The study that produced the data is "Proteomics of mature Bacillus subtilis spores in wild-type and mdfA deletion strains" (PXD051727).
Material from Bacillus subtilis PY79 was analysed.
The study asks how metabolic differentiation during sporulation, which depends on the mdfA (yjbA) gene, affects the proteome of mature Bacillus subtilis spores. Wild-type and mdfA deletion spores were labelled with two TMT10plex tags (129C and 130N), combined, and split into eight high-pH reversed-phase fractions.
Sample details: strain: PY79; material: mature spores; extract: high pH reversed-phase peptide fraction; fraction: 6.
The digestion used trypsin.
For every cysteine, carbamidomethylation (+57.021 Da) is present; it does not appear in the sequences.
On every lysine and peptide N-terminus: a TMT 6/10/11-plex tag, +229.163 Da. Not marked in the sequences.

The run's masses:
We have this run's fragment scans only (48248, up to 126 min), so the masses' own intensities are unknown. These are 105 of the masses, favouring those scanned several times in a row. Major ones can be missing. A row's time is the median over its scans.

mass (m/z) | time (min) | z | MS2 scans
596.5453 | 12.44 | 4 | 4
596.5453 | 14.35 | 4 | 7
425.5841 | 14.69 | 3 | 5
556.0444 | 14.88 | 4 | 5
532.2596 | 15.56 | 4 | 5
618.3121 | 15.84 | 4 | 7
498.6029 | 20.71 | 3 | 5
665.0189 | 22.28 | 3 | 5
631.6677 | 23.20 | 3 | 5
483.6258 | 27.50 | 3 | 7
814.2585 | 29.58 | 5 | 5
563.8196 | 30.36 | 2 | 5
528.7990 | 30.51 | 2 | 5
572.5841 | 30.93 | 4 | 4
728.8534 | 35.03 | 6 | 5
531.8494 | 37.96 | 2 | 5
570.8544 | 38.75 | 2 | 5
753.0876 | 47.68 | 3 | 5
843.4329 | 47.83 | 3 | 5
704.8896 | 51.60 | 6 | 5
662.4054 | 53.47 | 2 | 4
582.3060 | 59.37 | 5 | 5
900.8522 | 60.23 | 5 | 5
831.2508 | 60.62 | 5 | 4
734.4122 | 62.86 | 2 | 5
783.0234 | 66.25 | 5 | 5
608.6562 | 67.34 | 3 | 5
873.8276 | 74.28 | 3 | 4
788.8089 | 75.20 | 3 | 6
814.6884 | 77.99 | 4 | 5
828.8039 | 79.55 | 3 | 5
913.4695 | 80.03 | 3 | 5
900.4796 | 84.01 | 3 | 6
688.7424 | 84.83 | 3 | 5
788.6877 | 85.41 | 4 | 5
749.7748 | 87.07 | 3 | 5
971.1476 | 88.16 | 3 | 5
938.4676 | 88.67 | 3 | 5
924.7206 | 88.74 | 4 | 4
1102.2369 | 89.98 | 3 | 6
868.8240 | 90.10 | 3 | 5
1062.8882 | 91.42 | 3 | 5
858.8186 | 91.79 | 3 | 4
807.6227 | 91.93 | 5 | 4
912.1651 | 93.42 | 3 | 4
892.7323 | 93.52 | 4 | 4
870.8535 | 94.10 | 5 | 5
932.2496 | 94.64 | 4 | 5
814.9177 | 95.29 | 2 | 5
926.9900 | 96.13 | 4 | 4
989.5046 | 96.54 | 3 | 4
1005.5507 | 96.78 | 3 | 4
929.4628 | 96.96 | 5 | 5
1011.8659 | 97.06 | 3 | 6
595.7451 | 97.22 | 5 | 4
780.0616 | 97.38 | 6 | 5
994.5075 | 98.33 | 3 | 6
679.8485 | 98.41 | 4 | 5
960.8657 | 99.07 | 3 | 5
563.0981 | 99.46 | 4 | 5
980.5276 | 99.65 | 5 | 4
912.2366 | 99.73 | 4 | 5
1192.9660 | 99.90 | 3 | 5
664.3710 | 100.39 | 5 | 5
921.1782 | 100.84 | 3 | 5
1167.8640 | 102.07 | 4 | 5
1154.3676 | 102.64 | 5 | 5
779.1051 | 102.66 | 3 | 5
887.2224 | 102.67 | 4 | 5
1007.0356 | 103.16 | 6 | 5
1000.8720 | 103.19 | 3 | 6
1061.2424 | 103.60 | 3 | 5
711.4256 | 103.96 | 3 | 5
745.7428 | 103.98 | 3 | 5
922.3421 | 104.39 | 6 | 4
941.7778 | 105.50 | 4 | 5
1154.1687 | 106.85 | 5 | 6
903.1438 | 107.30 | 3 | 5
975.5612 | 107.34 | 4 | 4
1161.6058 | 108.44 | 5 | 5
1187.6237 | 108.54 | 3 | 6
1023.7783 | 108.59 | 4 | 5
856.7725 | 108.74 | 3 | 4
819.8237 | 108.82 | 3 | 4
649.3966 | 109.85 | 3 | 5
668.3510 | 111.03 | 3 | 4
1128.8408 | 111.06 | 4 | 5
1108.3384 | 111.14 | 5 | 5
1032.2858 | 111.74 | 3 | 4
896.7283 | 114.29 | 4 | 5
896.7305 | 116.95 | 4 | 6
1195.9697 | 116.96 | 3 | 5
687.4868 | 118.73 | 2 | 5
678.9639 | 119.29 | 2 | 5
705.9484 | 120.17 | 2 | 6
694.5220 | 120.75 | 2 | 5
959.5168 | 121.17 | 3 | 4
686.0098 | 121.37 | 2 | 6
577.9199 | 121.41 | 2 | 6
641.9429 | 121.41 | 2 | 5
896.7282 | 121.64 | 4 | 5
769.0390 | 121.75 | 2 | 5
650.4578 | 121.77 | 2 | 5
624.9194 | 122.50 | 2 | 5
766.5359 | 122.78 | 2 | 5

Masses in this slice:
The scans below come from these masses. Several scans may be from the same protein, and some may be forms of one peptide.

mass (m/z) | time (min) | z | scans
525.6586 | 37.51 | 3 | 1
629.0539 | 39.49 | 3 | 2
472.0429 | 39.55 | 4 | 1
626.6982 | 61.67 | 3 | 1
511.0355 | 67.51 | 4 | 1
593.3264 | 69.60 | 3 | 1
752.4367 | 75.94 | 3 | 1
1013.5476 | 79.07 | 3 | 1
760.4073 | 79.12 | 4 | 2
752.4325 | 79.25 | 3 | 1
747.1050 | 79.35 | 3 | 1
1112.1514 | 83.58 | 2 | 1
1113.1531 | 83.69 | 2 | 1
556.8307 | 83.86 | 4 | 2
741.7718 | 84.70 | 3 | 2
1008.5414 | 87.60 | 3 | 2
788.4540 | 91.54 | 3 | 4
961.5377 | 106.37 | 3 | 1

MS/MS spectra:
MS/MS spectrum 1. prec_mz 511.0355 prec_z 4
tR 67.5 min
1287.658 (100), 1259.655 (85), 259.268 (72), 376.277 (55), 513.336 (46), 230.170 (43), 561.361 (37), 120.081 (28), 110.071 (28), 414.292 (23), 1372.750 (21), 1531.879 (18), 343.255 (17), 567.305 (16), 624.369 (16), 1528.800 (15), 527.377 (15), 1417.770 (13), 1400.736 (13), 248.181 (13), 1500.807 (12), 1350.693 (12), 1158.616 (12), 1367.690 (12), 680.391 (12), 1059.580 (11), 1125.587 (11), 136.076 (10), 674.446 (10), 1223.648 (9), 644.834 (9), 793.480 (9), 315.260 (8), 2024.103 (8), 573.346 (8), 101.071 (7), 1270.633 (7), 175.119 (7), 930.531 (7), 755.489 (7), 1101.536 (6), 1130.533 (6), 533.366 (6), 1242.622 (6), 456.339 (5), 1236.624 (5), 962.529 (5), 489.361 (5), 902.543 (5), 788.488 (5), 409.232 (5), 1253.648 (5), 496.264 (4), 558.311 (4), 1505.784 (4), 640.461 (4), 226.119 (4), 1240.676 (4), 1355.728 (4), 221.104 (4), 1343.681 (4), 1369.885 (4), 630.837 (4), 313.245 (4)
Interpreted peaks: b_9 1287.658, a_9 1259.655, y_1 376.277, y_2 513.336, tag ion 230.170, b_3 561.361, imm(F) 120.081, imm(H) 110.071, b_2 414.292, a_10 1372.750, b_1 343.255, y_3-NH3 624.369, b_11 1528.800, b_10 1400.736, a_11 1500.807, y_9 1367.690, y_7 1125.587, imm(Y) 136.076, b_4 674.446, a_1 315.260, imm(Q) 101.071, b_9-NH3 1270.633, a_3 533.366, y_8-NH3 1236.624, y_6 962.529, b_5 788.488, y_8 1253.648
Rank 1: LAFINQYGEIQHK, carrying a sodium ion in place of a proton (+21.982 Da) at an undetermined site (confidence 0.90)

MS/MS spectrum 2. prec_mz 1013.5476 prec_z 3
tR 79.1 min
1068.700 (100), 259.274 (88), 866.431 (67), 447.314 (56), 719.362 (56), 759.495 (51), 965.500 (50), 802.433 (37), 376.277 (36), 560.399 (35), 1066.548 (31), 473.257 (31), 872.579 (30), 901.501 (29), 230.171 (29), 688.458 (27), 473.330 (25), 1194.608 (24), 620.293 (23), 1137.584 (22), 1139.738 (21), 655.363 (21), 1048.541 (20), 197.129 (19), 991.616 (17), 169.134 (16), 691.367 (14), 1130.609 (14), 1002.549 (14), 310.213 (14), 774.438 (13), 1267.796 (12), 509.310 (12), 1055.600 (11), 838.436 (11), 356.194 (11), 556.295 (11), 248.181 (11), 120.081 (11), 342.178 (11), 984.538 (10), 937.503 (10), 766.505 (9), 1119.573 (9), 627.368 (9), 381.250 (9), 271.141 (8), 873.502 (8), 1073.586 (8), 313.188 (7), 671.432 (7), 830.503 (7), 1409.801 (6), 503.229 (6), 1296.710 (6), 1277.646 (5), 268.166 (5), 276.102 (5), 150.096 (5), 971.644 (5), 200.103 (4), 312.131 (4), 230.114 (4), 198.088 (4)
Interpreted peaks: y_8 1068.700, b_6 866.431, y_2 447.314, b_5 719.362, y_5 759.495, b_7 965.500, b_6-CH4SO 802.433, y_1 376.277, y_3 560.399, b_8 1066.548, b_3 473.257, y_6 872.579, b_7-CH4SO 901.501, tag ion 230.171, y_4 688.458, b_10 1194.608, b_4 620.293, b_9 1137.584, y_9 1139.738, b_5-CH4SO 655.363, b_8-H2O 1048.541, int PV 197.129, int PV-CO 169.134, a_5 691.367, b_10-CH4SO 1130.609, b_8-CH4SO 1002.549, int PVI 310.213, y_11 1267.796, int PVIAQ 509.310, a_6 838.436, b_4-CH4SO 556.295, imm(F) 120.081, a_7 937.503, b_9-H2O 1119.573, int APVI 381.250, b_9-CH4SO 1073.586, int IAQ 313.188, y_4-NH3 671.432, b_11-CH4SO 1277.646, int APV 268.166, int AGM[+15.9949] 276.102, y_7 971.644, int AQ 200.103, int TAG 230.114
Rank 1: GADM[+15.9949]VFVTAGM[+15.9949]GGGTGTGAAPVIAQIAK (confidence 0.90)

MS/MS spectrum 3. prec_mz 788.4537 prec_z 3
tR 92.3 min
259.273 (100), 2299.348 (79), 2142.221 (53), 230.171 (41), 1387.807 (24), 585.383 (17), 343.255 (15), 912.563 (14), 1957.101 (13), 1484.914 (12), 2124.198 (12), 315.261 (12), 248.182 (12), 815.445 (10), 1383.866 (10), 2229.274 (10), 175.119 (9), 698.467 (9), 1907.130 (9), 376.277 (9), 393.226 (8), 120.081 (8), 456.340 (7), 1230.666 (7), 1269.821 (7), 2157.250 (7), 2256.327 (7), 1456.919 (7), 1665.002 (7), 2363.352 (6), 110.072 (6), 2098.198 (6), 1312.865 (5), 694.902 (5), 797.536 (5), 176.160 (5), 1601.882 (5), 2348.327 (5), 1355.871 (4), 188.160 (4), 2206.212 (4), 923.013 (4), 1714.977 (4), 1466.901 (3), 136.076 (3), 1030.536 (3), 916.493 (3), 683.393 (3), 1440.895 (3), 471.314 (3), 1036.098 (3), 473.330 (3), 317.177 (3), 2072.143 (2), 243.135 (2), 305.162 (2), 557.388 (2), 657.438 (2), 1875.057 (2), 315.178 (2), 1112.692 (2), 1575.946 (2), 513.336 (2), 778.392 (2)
Interpreted peaks: tag ion 230.171, b_3 585.383, b_1 343.255, b_6 912.563, y_15-CH4SO 1957.101, b_9 1484.914, a_1 315.261, y_7-CH4SO 815.445, b_8 1383.866, y_1 175.119, b_4 698.467, b_13-CH4SO 1907.130, y_3 393.226, imm(F) 120.081, b_2 456.340, b_7 1269.821, a_9 1456.919, b_11-CH4SO 1665.002, p 2363.352, b_5 797.536, y_12-CH4SO 1601.882, a_8 1355.871, y_13-CH4SO 1714.977, b_9-H2O 1466.901, y_9-CH4SO 1030.536, y_8-CH4SO 916.493, y_2-NH3 305.162, a_3 557.388
Rank 1: ILEIVDKNTPM[+15.9949]LEAFR (confidence 0.99)

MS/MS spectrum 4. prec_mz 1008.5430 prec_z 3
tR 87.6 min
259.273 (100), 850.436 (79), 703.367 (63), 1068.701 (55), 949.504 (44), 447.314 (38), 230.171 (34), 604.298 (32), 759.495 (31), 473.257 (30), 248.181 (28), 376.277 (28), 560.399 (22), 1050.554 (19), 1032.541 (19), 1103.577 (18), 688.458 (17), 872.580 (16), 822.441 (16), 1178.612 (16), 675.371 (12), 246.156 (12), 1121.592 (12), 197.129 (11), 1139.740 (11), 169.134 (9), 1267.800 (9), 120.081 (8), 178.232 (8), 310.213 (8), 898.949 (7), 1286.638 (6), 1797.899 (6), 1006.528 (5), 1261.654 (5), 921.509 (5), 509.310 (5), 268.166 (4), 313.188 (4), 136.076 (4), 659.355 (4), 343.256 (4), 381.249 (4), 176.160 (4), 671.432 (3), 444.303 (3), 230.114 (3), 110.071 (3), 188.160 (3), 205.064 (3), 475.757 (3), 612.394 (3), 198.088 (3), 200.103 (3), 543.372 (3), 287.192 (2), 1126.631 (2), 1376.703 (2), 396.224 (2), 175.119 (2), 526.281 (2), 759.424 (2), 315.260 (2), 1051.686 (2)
Interpreted peaks: b_6 850.436, b_5 703.367, y_8 1068.701, b_7 949.504, y_2 447.314, tag ion 230.171, b_4 604.298, y_5 759.495, b_3 473.257, y_1 376.277, y_3 560.399, b_8 1050.554, b_8-H2O 1032.541, b_9-H2O 1103.577, y_4 688.458, y_6 872.580, a_6 822.441, b_10 1178.612, a_5 675.371, b_9 1121.592, int PV 197.129, y_9 1139.740, int PV-CO 169.134, y_11 1267.800, imm(F) 120.081, int PVI 310.213, b_11-CH4SO 1261.654, a_7 921.509, int PVIAQ 509.310, int APV 268.166, int IAQ 313.188, int APVI 381.249, y_4-NH3 671.432, int TAG 230.114, int GM[+15.9949] 205.064, int AQ 200.103, y_3-NH3 543.372, b_1 287.192
Rank 1: GADMVFVTAGM[+15.9949]GGGTGTGAAPVIAQIAK with an M+1 precursor (confidence 0.99)

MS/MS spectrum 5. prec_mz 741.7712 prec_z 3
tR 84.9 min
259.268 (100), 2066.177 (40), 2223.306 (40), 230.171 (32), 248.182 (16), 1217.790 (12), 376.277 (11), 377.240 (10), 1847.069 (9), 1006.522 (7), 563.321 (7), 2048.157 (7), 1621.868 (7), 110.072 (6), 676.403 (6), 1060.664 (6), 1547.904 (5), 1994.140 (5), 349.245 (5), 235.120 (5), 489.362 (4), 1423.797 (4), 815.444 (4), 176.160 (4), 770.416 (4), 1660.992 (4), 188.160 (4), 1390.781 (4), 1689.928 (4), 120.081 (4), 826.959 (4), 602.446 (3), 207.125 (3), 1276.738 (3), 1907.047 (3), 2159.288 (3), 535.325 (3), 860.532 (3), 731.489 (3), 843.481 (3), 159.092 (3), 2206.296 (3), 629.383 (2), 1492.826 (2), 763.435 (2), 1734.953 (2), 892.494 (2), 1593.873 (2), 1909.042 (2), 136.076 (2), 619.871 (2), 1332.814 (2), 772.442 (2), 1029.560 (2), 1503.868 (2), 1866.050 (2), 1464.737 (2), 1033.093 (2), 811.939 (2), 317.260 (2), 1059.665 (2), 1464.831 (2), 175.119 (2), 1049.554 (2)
Interpreted peaks: p 2223.306, tag ion 230.171, y_6 1217.790, y_1 376.277, b_1 377.240, y_11 1847.069, b_6 1006.522, b_2 563.321, b_9 1621.868, b_3 676.403, y_9 1547.904, a_1 349.245, y_2 489.362, y_10 1660.992, imm(F) 120.081, y_3 602.446, a_2 535.325, y_5 860.532, y_4 731.489, imm(W) 159.092, b_8 1492.826, b_4 763.435, b_10 1734.953, a_9 1593.873, y_7 1332.814, a_8 1464.831
Rank 1: FWLSQDKEELLK (confidence 0.99)

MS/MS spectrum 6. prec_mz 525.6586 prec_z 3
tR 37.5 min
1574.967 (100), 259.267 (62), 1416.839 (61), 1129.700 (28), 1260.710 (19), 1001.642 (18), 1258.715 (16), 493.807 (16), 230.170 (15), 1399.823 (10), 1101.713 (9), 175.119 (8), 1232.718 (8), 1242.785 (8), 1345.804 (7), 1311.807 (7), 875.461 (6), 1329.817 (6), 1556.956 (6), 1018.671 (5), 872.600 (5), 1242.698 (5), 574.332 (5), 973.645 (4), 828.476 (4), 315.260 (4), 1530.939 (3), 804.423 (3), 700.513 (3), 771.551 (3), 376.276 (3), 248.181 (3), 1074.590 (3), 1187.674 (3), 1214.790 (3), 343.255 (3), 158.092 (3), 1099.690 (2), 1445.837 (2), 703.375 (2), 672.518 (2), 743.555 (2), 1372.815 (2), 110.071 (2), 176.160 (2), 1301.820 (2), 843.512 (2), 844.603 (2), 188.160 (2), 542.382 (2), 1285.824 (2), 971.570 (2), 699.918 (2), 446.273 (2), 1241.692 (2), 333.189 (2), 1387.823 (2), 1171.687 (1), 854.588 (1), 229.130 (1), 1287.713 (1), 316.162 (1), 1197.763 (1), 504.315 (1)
Interpreted peaks: p 1574.967, b_6 1129.700, b_5 1001.642, tag ion 230.170, a_6 1101.713, y_1 175.119, y_9 1232.718, b_7 1242.785, b_8-H2O 1311.807, y_8 875.461, b_8 1329.817, b_4 872.600, y_5 574.332, a_5 973.645, a_1 315.260, y_7 804.423, b_2 700.513, b_3 771.551, a_7 1214.790, b_1 343.255, y_1-NH3 158.092, y_6 703.375, a_2 672.518, a_3 743.555, a_8 1301.820, a_4 844.603, y_4 446.273, y_3 333.189, b_4-H2O 854.588, y_2-NH3 229.130, y_3-NH3 316.162
Rank 1: LKATEQLSAR (confidence 0.99)

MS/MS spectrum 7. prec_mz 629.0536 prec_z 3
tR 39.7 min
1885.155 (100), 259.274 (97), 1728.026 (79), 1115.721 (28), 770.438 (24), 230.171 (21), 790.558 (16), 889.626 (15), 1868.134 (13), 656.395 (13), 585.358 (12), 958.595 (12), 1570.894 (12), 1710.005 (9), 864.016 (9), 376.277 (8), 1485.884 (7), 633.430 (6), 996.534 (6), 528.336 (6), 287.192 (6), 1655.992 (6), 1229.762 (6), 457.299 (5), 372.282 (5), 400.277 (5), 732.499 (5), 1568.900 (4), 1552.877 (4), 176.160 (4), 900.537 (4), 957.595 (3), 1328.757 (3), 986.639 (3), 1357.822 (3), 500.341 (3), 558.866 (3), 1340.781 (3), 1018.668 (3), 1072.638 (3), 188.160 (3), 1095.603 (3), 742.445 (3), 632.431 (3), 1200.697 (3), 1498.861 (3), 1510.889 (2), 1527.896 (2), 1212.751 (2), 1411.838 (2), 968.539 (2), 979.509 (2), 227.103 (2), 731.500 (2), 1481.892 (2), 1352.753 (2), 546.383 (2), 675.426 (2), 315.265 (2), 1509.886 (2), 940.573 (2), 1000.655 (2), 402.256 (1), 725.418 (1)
Interpreted peaks: p 1885.155, y_6 1115.721, b_7 770.438, tag ion 230.171, y_3 790.558, y_4 889.626, b_6 656.395, b_5 585.358, y_1 376.277, y_11 1485.884, b_9 996.534, b_4 528.336, b_1 287.192, y_7 1229.762, b_3 457.299, a_2 372.282, b_2 400.277, y_9 1357.822, a_4 500.341, y_5 1018.668, b_10 1095.603, a_7 742.445, b_12 13C 1510.889, y_10-NH3 1411.838, a_9 968.539, b_9-NH3 979.509, a_12 1481.892, b_12 1509.886, y_5-H2O 1000.655
Rank 1: GLGAGANPEVGKK (confidence 0.99)
Likely interfering peptide: TAIKNPQEAVK (3+), giving b_2 402.256, y_3 546.383, y_4 675.426, y_6 900.537, b_5 986.639

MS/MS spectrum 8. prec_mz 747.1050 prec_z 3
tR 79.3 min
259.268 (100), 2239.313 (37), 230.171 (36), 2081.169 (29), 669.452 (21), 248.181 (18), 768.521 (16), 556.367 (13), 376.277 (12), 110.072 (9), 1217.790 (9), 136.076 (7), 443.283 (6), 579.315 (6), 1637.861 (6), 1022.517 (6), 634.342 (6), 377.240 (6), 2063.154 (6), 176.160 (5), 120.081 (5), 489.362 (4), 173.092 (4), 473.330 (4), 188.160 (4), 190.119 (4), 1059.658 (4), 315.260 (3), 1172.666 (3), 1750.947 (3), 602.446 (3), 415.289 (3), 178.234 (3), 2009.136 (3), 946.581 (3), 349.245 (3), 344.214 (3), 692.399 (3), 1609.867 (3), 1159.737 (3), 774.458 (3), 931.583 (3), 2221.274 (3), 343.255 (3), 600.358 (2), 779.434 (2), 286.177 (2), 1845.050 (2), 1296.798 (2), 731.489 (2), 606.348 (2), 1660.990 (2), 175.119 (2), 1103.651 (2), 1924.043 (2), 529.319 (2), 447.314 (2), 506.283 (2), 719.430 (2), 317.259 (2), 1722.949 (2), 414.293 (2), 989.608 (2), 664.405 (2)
Relative to scan 5, the neutral mass is about 16.00 Da heavier. Shared peaks include that scan's b_1, y_1, y_2, y_3, y_4, y_6 and y_10. Shifted by that mass: that scan's b_2 to 579.315, b_3 to 692.399, b_4 to 779.434, b_6 to 1022.517, b_9 to 1637.861.
Interpreted peaks: p 2239.313, tag ion 230.171, y_1 376.277, y_6 1217.790, b_2 579.315, b_9 1637.861, b_6 1022.517, b_1 377.240, imm(F) 120.081, y_2 489.362, b_10 1750.947, y_3 602.446, a_1 349.245, b_3 692.399, a_9 1609.867, y_9 2+ 774.458, b_4 779.434, y_11-H2O 1845.050, y_4 731.489, y_10 1660.990, a_10 1722.949, a_3 664.405
Rank 1: FW[+15.9949]LSQDKEELLK (confidence 0.90)

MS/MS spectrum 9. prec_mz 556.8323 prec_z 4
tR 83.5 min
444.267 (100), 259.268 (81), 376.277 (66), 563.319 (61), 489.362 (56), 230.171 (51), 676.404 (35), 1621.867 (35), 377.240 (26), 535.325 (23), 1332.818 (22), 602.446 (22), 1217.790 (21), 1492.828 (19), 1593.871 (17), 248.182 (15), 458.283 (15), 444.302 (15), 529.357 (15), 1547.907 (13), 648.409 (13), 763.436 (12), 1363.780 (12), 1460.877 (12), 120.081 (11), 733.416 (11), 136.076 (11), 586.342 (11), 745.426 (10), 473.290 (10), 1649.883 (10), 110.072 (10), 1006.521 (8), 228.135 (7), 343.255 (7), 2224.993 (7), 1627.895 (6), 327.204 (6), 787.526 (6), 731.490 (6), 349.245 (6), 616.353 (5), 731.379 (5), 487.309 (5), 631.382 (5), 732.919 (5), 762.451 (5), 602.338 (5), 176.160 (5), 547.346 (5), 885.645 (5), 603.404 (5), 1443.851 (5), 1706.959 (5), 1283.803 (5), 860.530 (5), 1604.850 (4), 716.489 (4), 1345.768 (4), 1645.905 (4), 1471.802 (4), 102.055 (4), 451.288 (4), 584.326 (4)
Interpreted peaks: y_1 376.277, b_2 563.319, y_2 489.362, tag ion 230.171, b_3 676.404, b_9 1621.867, b_1 377.240, a_2 535.325, y_7 1332.818, y_3 602.446, y_6 1217.790, b_8 1492.828, a_9 1593.871, y_9 1547.907, a_3 648.409, b_4 763.436, b_7 1363.780, y_8 1460.877, imm(F) 120.081, b_4-H2O 745.426, int DK 473.290, b_6 1006.521, y_4 731.490, a_1 349.245, int KEE 616.353, int DKEE 731.379, int KE 487.309, int DKE 602.338, y_8-NH3 1443.851, y_5 860.530, b_9-NH3 1604.850, b_7-H2O 1345.768, imm(E) 102.055, int DKE-H2O 584.326
Rank 1: FWLSQDKEELLK with an M+1 precursor (confidence 0.99)

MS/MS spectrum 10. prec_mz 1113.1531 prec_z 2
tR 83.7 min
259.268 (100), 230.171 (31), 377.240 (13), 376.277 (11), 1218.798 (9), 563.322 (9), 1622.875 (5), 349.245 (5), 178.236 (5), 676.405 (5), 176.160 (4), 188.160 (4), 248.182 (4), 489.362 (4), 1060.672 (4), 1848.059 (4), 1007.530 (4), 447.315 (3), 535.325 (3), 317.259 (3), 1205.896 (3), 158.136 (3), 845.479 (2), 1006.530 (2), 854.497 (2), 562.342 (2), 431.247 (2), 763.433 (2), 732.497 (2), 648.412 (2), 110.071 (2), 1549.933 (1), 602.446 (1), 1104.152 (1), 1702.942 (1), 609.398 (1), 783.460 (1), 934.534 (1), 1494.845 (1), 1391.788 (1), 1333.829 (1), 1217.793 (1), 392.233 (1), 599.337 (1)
Interpreted peaks: tag ion 230.171, b_1 377.240, y_1 376.277, y_6 13C 1218.798, b_2 563.322, a_1 349.245, b_3 676.405, y_2 489.362, b_6 13C 1007.530, a_2 535.325, b_6 1006.530, b_4 763.433, a_3 648.412, y_3 602.446, y_6 2+ 609.398, y_6 1217.793
Rank 1: FWLSQDKEELLK with an M+2 precursor (confidence 0.95)

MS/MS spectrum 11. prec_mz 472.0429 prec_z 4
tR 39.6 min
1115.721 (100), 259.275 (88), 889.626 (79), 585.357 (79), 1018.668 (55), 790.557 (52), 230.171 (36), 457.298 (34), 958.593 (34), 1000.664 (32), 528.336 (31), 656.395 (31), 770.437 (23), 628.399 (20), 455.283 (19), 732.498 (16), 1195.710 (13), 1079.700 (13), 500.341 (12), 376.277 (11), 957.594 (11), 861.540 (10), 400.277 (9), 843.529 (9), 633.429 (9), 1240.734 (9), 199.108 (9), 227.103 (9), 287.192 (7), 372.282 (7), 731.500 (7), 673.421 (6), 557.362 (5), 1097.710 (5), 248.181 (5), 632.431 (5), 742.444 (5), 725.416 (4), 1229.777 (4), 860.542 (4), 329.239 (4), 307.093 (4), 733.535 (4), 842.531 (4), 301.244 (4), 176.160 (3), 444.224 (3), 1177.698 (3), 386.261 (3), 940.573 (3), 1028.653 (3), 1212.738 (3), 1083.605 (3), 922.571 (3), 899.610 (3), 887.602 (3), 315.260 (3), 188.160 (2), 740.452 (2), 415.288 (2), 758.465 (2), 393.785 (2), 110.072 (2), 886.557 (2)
The same neutral mass as scan 7, in a different charge state and at about the same time. The peaks in common include scan 7's b_5, b_6, b_7, y_1, y_3, y_4, y_5 and y_6.
Interpreted peaks: y_6 1115.721, y_4 889.626, b_5 585.357, y_5 1018.668, y_3 790.557, tag ion 230.171, b_3 457.298, y_5-H2O 1000.664, b_4 528.336, b_6 656.395, b_7 770.437, a_6 628.399, a_4 500.341, y_1 376.277, b_2 400.277, int PE-CO 199.108, int PE 227.103, b_1 287.192, a_2 372.282, a_5 557.362, y_6-H2O 1097.710, a_7 742.444, y_2 733.535, y_7-NH3 1212.738, int PEVGK 740.452, int GK 415.288
Rank 1: GLGAGANPEVGKK (confidence 0.99)

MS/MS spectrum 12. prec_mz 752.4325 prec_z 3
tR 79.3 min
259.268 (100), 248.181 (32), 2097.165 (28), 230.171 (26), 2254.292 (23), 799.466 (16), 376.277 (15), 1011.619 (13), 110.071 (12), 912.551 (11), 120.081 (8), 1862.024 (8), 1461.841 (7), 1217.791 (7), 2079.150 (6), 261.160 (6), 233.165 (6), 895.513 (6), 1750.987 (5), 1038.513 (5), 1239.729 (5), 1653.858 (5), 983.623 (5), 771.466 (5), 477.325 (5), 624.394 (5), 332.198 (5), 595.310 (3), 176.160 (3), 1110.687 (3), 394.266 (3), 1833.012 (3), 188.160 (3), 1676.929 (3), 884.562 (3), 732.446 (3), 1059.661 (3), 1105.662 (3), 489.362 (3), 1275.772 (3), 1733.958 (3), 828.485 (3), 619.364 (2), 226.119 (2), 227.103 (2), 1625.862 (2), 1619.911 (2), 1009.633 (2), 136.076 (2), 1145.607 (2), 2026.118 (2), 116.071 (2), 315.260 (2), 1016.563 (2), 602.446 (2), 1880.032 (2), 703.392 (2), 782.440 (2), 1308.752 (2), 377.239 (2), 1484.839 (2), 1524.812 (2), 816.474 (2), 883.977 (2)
Interpreted peaks: tag ion 230.171, y_1 376.277, imm(F) 120.081, b_11-H2O 1862.024, y_6 1217.791, b_6 1038.513, b_9 1653.858, b_2 595.310, y_2 489.362, a_9 1625.862, y_3 602.446, b_11 1880.032, b_1 377.239, b_8 1524.812, b_10 2+ 883.977
Rank 1: FW[+31.9898]LSQDKEELLK (confidence 0.40)

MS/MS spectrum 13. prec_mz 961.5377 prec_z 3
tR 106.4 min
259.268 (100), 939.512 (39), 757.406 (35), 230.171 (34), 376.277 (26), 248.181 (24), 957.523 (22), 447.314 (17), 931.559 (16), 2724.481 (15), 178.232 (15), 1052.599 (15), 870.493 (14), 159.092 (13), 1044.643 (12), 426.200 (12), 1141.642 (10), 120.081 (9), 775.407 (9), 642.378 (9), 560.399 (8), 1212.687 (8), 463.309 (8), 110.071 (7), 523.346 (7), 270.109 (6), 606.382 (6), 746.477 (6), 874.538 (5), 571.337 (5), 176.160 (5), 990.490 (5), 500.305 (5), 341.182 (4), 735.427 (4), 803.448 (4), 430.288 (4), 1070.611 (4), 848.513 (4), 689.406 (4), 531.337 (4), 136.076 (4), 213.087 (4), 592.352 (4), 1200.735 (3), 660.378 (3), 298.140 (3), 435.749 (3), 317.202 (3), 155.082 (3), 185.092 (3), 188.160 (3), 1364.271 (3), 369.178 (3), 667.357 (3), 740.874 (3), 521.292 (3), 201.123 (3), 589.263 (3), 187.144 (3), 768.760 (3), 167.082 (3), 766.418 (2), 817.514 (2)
Interpreted peaks: b_8-H2O 939.512, b_6 757.406, tag ion 230.171, y_1 376.277, b_8 957.523, y_2 447.314, y_7 931.559, b_9-H2O 1052.599, b_7 870.493, imm(W) 159.092, y_8 1044.643, b_10 1141.642, b_5 642.378, y_3 560.399, b_11 1212.687, y_4 746.477, y_6 874.538, b_4 571.337, b_3 500.305, y_2-NH3 430.288, b_9 1070.611, y_10-NH3 2+ 592.352, y_10 1200.735, int IS 201.123, y_5 817.514
Rank 1: AAQAADISIAALGNDAGVIGGAWIAK (confidence 0.90)

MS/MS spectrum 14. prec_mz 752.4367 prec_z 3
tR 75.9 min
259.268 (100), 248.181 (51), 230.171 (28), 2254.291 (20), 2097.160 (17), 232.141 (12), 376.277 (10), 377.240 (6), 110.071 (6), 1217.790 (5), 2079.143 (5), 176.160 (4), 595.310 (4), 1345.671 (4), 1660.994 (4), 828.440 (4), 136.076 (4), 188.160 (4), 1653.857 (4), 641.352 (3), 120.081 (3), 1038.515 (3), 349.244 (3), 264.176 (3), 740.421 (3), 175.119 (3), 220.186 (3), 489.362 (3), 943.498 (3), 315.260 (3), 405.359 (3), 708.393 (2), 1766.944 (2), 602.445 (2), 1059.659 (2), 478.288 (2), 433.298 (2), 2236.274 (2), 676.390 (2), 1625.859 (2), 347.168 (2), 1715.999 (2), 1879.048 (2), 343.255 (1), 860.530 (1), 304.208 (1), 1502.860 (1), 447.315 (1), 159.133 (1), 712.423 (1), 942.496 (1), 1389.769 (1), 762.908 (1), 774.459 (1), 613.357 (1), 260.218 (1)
Against scan 5, the neutral mass is about 32.00 Da heavier. Recurring here: that scan's b_1, y_1, y_2, y_3, y_5, y_6 and y_10. Shifted by that mass: scan 5's b_2 to 595.310, b_3 to 708.393, b_6 to 1038.515, b_9 to 1653.857, b_10 to 1766.944.
Interpreted peaks: tag ion 230.171, y_1 376.277, b_1 377.240, y_6 1217.790, b_2 595.310, y_10 1660.994, b_9 1653.857, imm(F) 120.081, b_6 1038.515, a_1 349.244, y_2 489.362, b_3 708.393, b_10 1766.944, y_3 602.445, a_9 1625.859, y_11 1879.048, y_5 860.530, b_8 2+ 762.908, y_9 2+ 774.459
Rank 1: FW[+31.9898]LSQDKEELLK (confidence 0.90)

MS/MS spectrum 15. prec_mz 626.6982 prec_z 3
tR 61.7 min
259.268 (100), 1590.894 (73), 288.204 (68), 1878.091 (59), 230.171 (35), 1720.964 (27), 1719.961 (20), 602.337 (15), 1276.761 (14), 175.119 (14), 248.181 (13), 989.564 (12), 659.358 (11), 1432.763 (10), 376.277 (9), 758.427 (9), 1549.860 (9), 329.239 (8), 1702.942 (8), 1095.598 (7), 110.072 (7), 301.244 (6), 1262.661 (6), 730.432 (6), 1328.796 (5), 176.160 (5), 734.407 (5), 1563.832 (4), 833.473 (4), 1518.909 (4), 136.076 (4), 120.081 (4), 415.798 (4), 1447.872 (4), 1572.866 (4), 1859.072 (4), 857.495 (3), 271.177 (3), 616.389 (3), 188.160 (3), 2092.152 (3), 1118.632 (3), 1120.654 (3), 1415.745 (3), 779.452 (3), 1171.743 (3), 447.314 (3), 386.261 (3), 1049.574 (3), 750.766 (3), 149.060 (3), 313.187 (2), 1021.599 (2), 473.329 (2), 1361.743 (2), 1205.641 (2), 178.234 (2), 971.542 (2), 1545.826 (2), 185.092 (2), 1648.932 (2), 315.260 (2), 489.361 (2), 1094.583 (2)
Interpreted peaks: b_11 1590.894, y_2 288.204, p 1878.091, tag ion 230.171, b_4 602.337, y_9 1276.761, y_1 175.119, b_5 659.358, b_6 758.427, y_12 1549.860, b_1 329.239, a_1 301.244, a_6 730.432, b_9 1328.796, int NKFD 734.407, imm(F) 120.081, b_7 857.495, y_2-NH3 271.177, b_2 386.261, int VVN 313.187, y_6 1021.599, b_8 971.542
Rank 1: VGTDGVVNKFDIR (confidence 0.99)

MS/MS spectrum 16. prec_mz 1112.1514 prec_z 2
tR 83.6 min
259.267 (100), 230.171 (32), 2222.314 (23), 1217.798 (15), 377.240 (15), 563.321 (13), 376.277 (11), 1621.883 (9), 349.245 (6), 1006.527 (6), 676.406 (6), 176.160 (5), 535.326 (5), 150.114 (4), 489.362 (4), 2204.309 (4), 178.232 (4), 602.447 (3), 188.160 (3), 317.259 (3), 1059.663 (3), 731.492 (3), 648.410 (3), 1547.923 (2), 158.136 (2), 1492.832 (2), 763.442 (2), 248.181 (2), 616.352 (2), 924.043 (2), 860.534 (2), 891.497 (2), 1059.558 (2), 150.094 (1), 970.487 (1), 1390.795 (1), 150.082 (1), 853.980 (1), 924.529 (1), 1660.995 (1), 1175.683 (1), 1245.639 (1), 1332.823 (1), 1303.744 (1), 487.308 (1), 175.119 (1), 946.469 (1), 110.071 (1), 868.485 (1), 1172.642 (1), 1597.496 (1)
Same neutral mass as scan 5, at another charge. The peaks in common include that scan's y_2, y_3, y_4, y_5, y_6, y_7, y_9 and y_10.
Interpreted peaks: tag ion 230.171, y_6 1217.798, b_1 377.240, b_2 563.321, y_1 376.277, b_9 1621.883, a_1 349.245, b_6 1006.527, b_3 676.406, a_2 535.326, y_2 489.362, y_3 602.447, y_4 731.492, a_3 648.410, y_9 1547.923, b_8 1492.832, b_4 763.442, int KEE 616.352, y_11 2+ 924.043, y_5 860.534, b_5 891.497, b_11 2+ 924.529, y_10 1660.995, y_7 1332.823
Rank 1: FWLSQDKEELLK (confidence 0.99)

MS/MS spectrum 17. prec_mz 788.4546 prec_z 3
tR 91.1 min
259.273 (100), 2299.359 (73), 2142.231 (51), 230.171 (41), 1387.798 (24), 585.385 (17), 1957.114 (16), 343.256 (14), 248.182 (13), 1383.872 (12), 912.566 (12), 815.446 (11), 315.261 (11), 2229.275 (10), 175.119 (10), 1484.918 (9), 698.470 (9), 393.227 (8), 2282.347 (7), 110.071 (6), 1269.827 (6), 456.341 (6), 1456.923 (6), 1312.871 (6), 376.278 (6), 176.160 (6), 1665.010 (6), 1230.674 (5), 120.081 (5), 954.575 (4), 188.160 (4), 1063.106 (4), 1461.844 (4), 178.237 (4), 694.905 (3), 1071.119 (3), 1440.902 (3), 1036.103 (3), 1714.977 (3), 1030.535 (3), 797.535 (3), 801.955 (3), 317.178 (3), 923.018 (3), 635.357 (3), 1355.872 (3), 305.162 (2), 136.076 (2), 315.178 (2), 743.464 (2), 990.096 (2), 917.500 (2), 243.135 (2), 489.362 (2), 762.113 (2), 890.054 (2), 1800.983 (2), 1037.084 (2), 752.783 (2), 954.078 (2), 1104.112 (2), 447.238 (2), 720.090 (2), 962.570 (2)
The same precursor as scan 3. The peaks in common include that scan's b_4, b_5, b_6, b_7, b_8, b_9, y_1 and y_3.
Interpreted peaks: tag ion 230.171, y_10-CH4SO 1387.798, b_3 585.385, y_15-CH4SO 1957.114, b_1 343.256, b_8 1383.872, b_6 912.566, y_7-CH4SO 815.446, a_1 315.261, y_1 175.119, b_9 1484.918, b_4 698.470, y_3 393.227, b_7 1269.827, b_2 456.341, a_9 1456.923, b_11-CH4SO 1665.010, imm(F) 120.081, y_13-CH4SO 1714.977, y_9-CH4SO 1030.535, b_5 797.535, y_5 635.357, a_8 1355.872, y_2-NH3 305.162
Rank 1: ILEIVDKNTPM[+15.9949]LEAFR (confidence 0.99)

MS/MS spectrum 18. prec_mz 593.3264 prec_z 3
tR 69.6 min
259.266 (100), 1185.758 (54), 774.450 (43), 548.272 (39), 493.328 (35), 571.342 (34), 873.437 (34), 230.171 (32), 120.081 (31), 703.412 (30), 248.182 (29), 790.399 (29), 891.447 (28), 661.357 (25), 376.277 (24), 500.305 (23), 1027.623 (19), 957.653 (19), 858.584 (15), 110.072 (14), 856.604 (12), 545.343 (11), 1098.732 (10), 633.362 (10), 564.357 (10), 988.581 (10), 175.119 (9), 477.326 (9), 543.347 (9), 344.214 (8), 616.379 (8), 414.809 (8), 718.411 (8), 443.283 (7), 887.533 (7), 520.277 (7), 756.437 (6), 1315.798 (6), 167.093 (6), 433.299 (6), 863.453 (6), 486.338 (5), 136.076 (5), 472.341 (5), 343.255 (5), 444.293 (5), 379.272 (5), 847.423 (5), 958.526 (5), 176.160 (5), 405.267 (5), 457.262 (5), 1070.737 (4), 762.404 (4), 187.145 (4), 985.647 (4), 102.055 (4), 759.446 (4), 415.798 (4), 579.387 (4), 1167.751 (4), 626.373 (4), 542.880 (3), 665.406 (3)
Interpreted peaks: y_8 774.450, b_3 548.272, b_6-H2O 873.437, tag ion 230.171, y_7 703.412, b_5 790.399, b_6 891.447, b_4 661.357, y_5 545.343, a_4 633.362, y_10 988.581, y_1 175.119, y_6 616.379, y_9 887.533, a_3 520.277, y_8-H2O 756.437, a_6 863.453, y_4 444.293, a_5 762.404, imm(E) 102.055
Rank 1: TGCIETIASATGIVR (confidence 0.99)

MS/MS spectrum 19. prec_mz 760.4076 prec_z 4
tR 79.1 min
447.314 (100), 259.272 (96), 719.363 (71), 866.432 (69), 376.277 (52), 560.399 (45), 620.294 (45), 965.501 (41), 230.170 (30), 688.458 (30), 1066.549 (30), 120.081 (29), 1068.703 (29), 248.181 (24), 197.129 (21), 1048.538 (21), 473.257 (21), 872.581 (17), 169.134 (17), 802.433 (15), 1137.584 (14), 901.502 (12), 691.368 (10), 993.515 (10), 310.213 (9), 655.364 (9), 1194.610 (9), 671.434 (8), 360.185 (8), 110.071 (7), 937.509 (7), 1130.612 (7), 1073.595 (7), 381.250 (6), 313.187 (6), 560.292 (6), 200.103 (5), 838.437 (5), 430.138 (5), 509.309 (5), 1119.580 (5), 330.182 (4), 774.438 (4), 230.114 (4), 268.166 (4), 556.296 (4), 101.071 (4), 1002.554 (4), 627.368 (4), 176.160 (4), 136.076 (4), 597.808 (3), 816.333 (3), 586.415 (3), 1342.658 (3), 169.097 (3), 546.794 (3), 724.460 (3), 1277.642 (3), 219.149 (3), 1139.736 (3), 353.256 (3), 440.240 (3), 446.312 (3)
Same neutral mass as scan 2, in a different charge state and at about the same time. Recurring here: that scan's b_10, y_1, y_2, y_3, y_4, y_6, y_8 and y_9.
Interpreted peaks: y_2 447.314, b_5 719.363, b_6 866.432, y_1 376.277, y_3 560.399, b_4 620.294, b_7 965.501, tag ion 230.170, y_4 688.458, b_8 1066.549, imm(F) 120.081, y_8 1068.703, int PV 197.129, b_8-H2O 1048.538, b_3 473.257, y_6 872.581, int PV-CO 169.134, b_6-CH4SO 802.433, b_9 1137.584, b_7-CH4SO 901.502, a_5 691.368, int PVI 310.213, b_5-CH4SO 655.364, b_10 1194.610, y_4-NH3 671.434, a_7 937.509, b_10-CH4SO 1130.612, int APVI 381.250, int IAQ 313.187, int AQ 200.103, a_6 838.437, int PVIAQ 509.309, b_9-H2O 1119.580, int TAG 230.114, int APV 268.166, b_4-CH4SO 556.296, imm(Q) 101.071, b_8-CH4SO 1002.554, int AP 169.097, b_11-CH4SO 1277.642, y_9 1139.736
Rank 1: GADM[+15.9949]VFVTAGM[+15.9949]GGGTGTGAAPVIAQIAK (confidence 0.99)

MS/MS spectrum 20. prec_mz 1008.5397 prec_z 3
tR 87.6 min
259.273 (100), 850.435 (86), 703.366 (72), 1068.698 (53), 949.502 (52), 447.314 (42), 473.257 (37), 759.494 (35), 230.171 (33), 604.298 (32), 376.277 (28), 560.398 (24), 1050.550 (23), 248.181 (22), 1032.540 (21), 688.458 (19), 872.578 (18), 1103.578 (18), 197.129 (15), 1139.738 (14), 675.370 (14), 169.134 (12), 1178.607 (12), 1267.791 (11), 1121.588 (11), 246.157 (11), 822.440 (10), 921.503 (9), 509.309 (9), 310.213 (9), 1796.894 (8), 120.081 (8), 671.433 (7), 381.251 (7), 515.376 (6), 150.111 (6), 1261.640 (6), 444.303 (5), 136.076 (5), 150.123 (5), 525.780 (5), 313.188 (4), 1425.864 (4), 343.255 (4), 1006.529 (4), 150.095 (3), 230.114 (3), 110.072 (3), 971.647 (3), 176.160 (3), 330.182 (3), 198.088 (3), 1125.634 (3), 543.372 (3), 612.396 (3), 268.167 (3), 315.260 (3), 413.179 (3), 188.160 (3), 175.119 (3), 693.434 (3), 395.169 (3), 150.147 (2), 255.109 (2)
Interpreted peaks: b_6 850.435, b_5 703.366, y_8 1068.698, b_7 949.502, y_2 447.314, b_3 473.257, y_5 759.494, tag ion 230.171, b_4 604.298, y_1 376.277, y_3 560.398, b_8 1050.550, b_8-H2O 1032.540, y_4 688.458, y_6 872.578, b_9-H2O 1103.578, int PV 197.129, y_9 1139.738, a_5 675.370, int PV-CO 169.134, b_10 1178.607, y_11 1267.791, b_9 1121.588, a_6 822.440, a_7 921.503, int PVIAQ 509.309, int PVI 310.213, imm(F) 120.081, y_4-NH3 671.433, int APVI 381.251, b_11-CH4SO 1261.640, int IAQ 313.188, y_13 1425.864, int TAG 230.114, y_7 971.647, y_3-NH3 543.372, int APV 268.167
Rank 1: GADMVFVTAGM[+15.9949]GGGTGTGAAPVIAQIAK with an M+1 precursor (confidence 0.99)

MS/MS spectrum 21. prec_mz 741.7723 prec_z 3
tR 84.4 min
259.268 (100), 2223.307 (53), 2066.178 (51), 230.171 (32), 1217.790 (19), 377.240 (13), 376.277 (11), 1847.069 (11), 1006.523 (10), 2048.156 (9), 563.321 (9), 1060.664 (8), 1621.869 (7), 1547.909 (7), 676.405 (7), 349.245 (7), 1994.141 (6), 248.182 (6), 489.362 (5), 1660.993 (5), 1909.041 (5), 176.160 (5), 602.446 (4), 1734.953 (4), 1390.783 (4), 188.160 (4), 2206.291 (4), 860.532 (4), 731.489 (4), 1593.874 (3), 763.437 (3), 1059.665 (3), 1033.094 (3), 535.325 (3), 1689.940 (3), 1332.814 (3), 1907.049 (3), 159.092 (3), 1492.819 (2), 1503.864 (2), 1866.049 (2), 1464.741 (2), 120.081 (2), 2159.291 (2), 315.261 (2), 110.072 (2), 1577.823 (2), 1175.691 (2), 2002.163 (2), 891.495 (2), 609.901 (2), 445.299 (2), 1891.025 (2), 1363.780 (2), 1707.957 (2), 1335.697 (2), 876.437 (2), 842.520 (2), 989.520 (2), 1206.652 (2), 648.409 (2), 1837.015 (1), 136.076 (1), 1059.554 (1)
The same precursor as scan 5. Recurring here: that scan's y_3, y_4, y_5, y_6, y_7, y_9, y_10 and y_11.
Interpreted peaks: p 2223.307, tag ion 230.171, y_6 1217.790, b_1 377.240, y_1 376.277, y_11 1847.069, b_6 1006.523, b_2 563.321, b_9 1621.869, y_9 1547.909, b_3 676.405, a_1 349.245, y_2 489.362, y_10 1660.993, y_3 602.446, b_10 1734.953, y_5 860.532, y_4 731.489, a_9 1593.874, b_4 763.437, a_2 535.325, y_7 1332.814, imm(W) 159.092, b_8 1492.819, imm(F) 120.081, b_5 891.495, b_7 1363.780, y_5-H2O 842.520, a_3 648.409
Rank 1: FWLSQDKEELLK (confidence 0.99)

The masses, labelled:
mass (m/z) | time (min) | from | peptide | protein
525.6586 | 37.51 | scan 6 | LKATEQLSAR | glcK
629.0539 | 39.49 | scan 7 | GLGAGANPEVGKK | ftsZ
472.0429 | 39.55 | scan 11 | GLGAGANPEVGKK | ftsZ
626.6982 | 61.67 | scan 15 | VGTDGVVNKFDIR | luxS
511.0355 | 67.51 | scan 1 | LAFINQYGEIQHK with a sodium ion in place of a proton (+21.982 Da) (unlocalised) | glcK
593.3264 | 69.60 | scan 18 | TGCIETIASATGIVR | glcK
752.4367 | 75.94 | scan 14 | FW[+31.9898]LSQDKEELLK | luxS
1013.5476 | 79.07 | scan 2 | GADM[+15.9949]VFVTAGM[+15.9949]GGGTGTGAAPVIAQIAK | ftsZ
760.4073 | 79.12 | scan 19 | GADM[+15.9949]VFVTAGM[+15.9949]GGGTGTGAAPVIAQIAK | ftsZ
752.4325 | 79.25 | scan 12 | FW[+31.9898]LSQDKEELLK (only a guess) | luxS, if the peptide is right
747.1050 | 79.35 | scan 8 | FW[+15.9949]LSQDKEELLK | luxS
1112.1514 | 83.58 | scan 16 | FWLSQDKEELLK | luxS
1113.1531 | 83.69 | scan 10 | FWLSQDKEELLK with an M+2 precursor | luxS
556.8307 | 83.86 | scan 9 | FWLSQDKEELLK with an M+1 precursor | luxS
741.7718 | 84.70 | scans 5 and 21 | FWLSQDKEELLK | luxS
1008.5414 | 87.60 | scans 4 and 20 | GADMVFVTAGM[+15.9949]GGGTGTGAAPVIAQIAK with an M+1 precursor | ftsZ
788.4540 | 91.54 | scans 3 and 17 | ILEIVDKNTPM[+15.9949]LEAFR | ftsZ
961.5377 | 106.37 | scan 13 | AAQAADISIAALGNDAGVIGGAWIAK | glcK

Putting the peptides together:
- Scans 1, 6, 13 and 18: 4 peptides of Glucokinase (glcK, P54495). These scans cover residues 18-30, 180-194, 209-218 and 287-312 of its 321 residues.
- Scans 2, 3, 4, 7, 11, 17, 19 and 20: 3 peptides of Cell division protein FtsZ (ftsZ, P17865). These scans cover residues 68-80, 95-122 and 169-184 of its 382 residues.
- Scans 5, 8, 9, 10, 14, 15, 16 and 21: 2 peptides of S-ribosylhomocysteine lyase (luxS, O34667). These scans cover residues 27-39 and 143-154 of its 157 residues. Scan 12 may belong here too.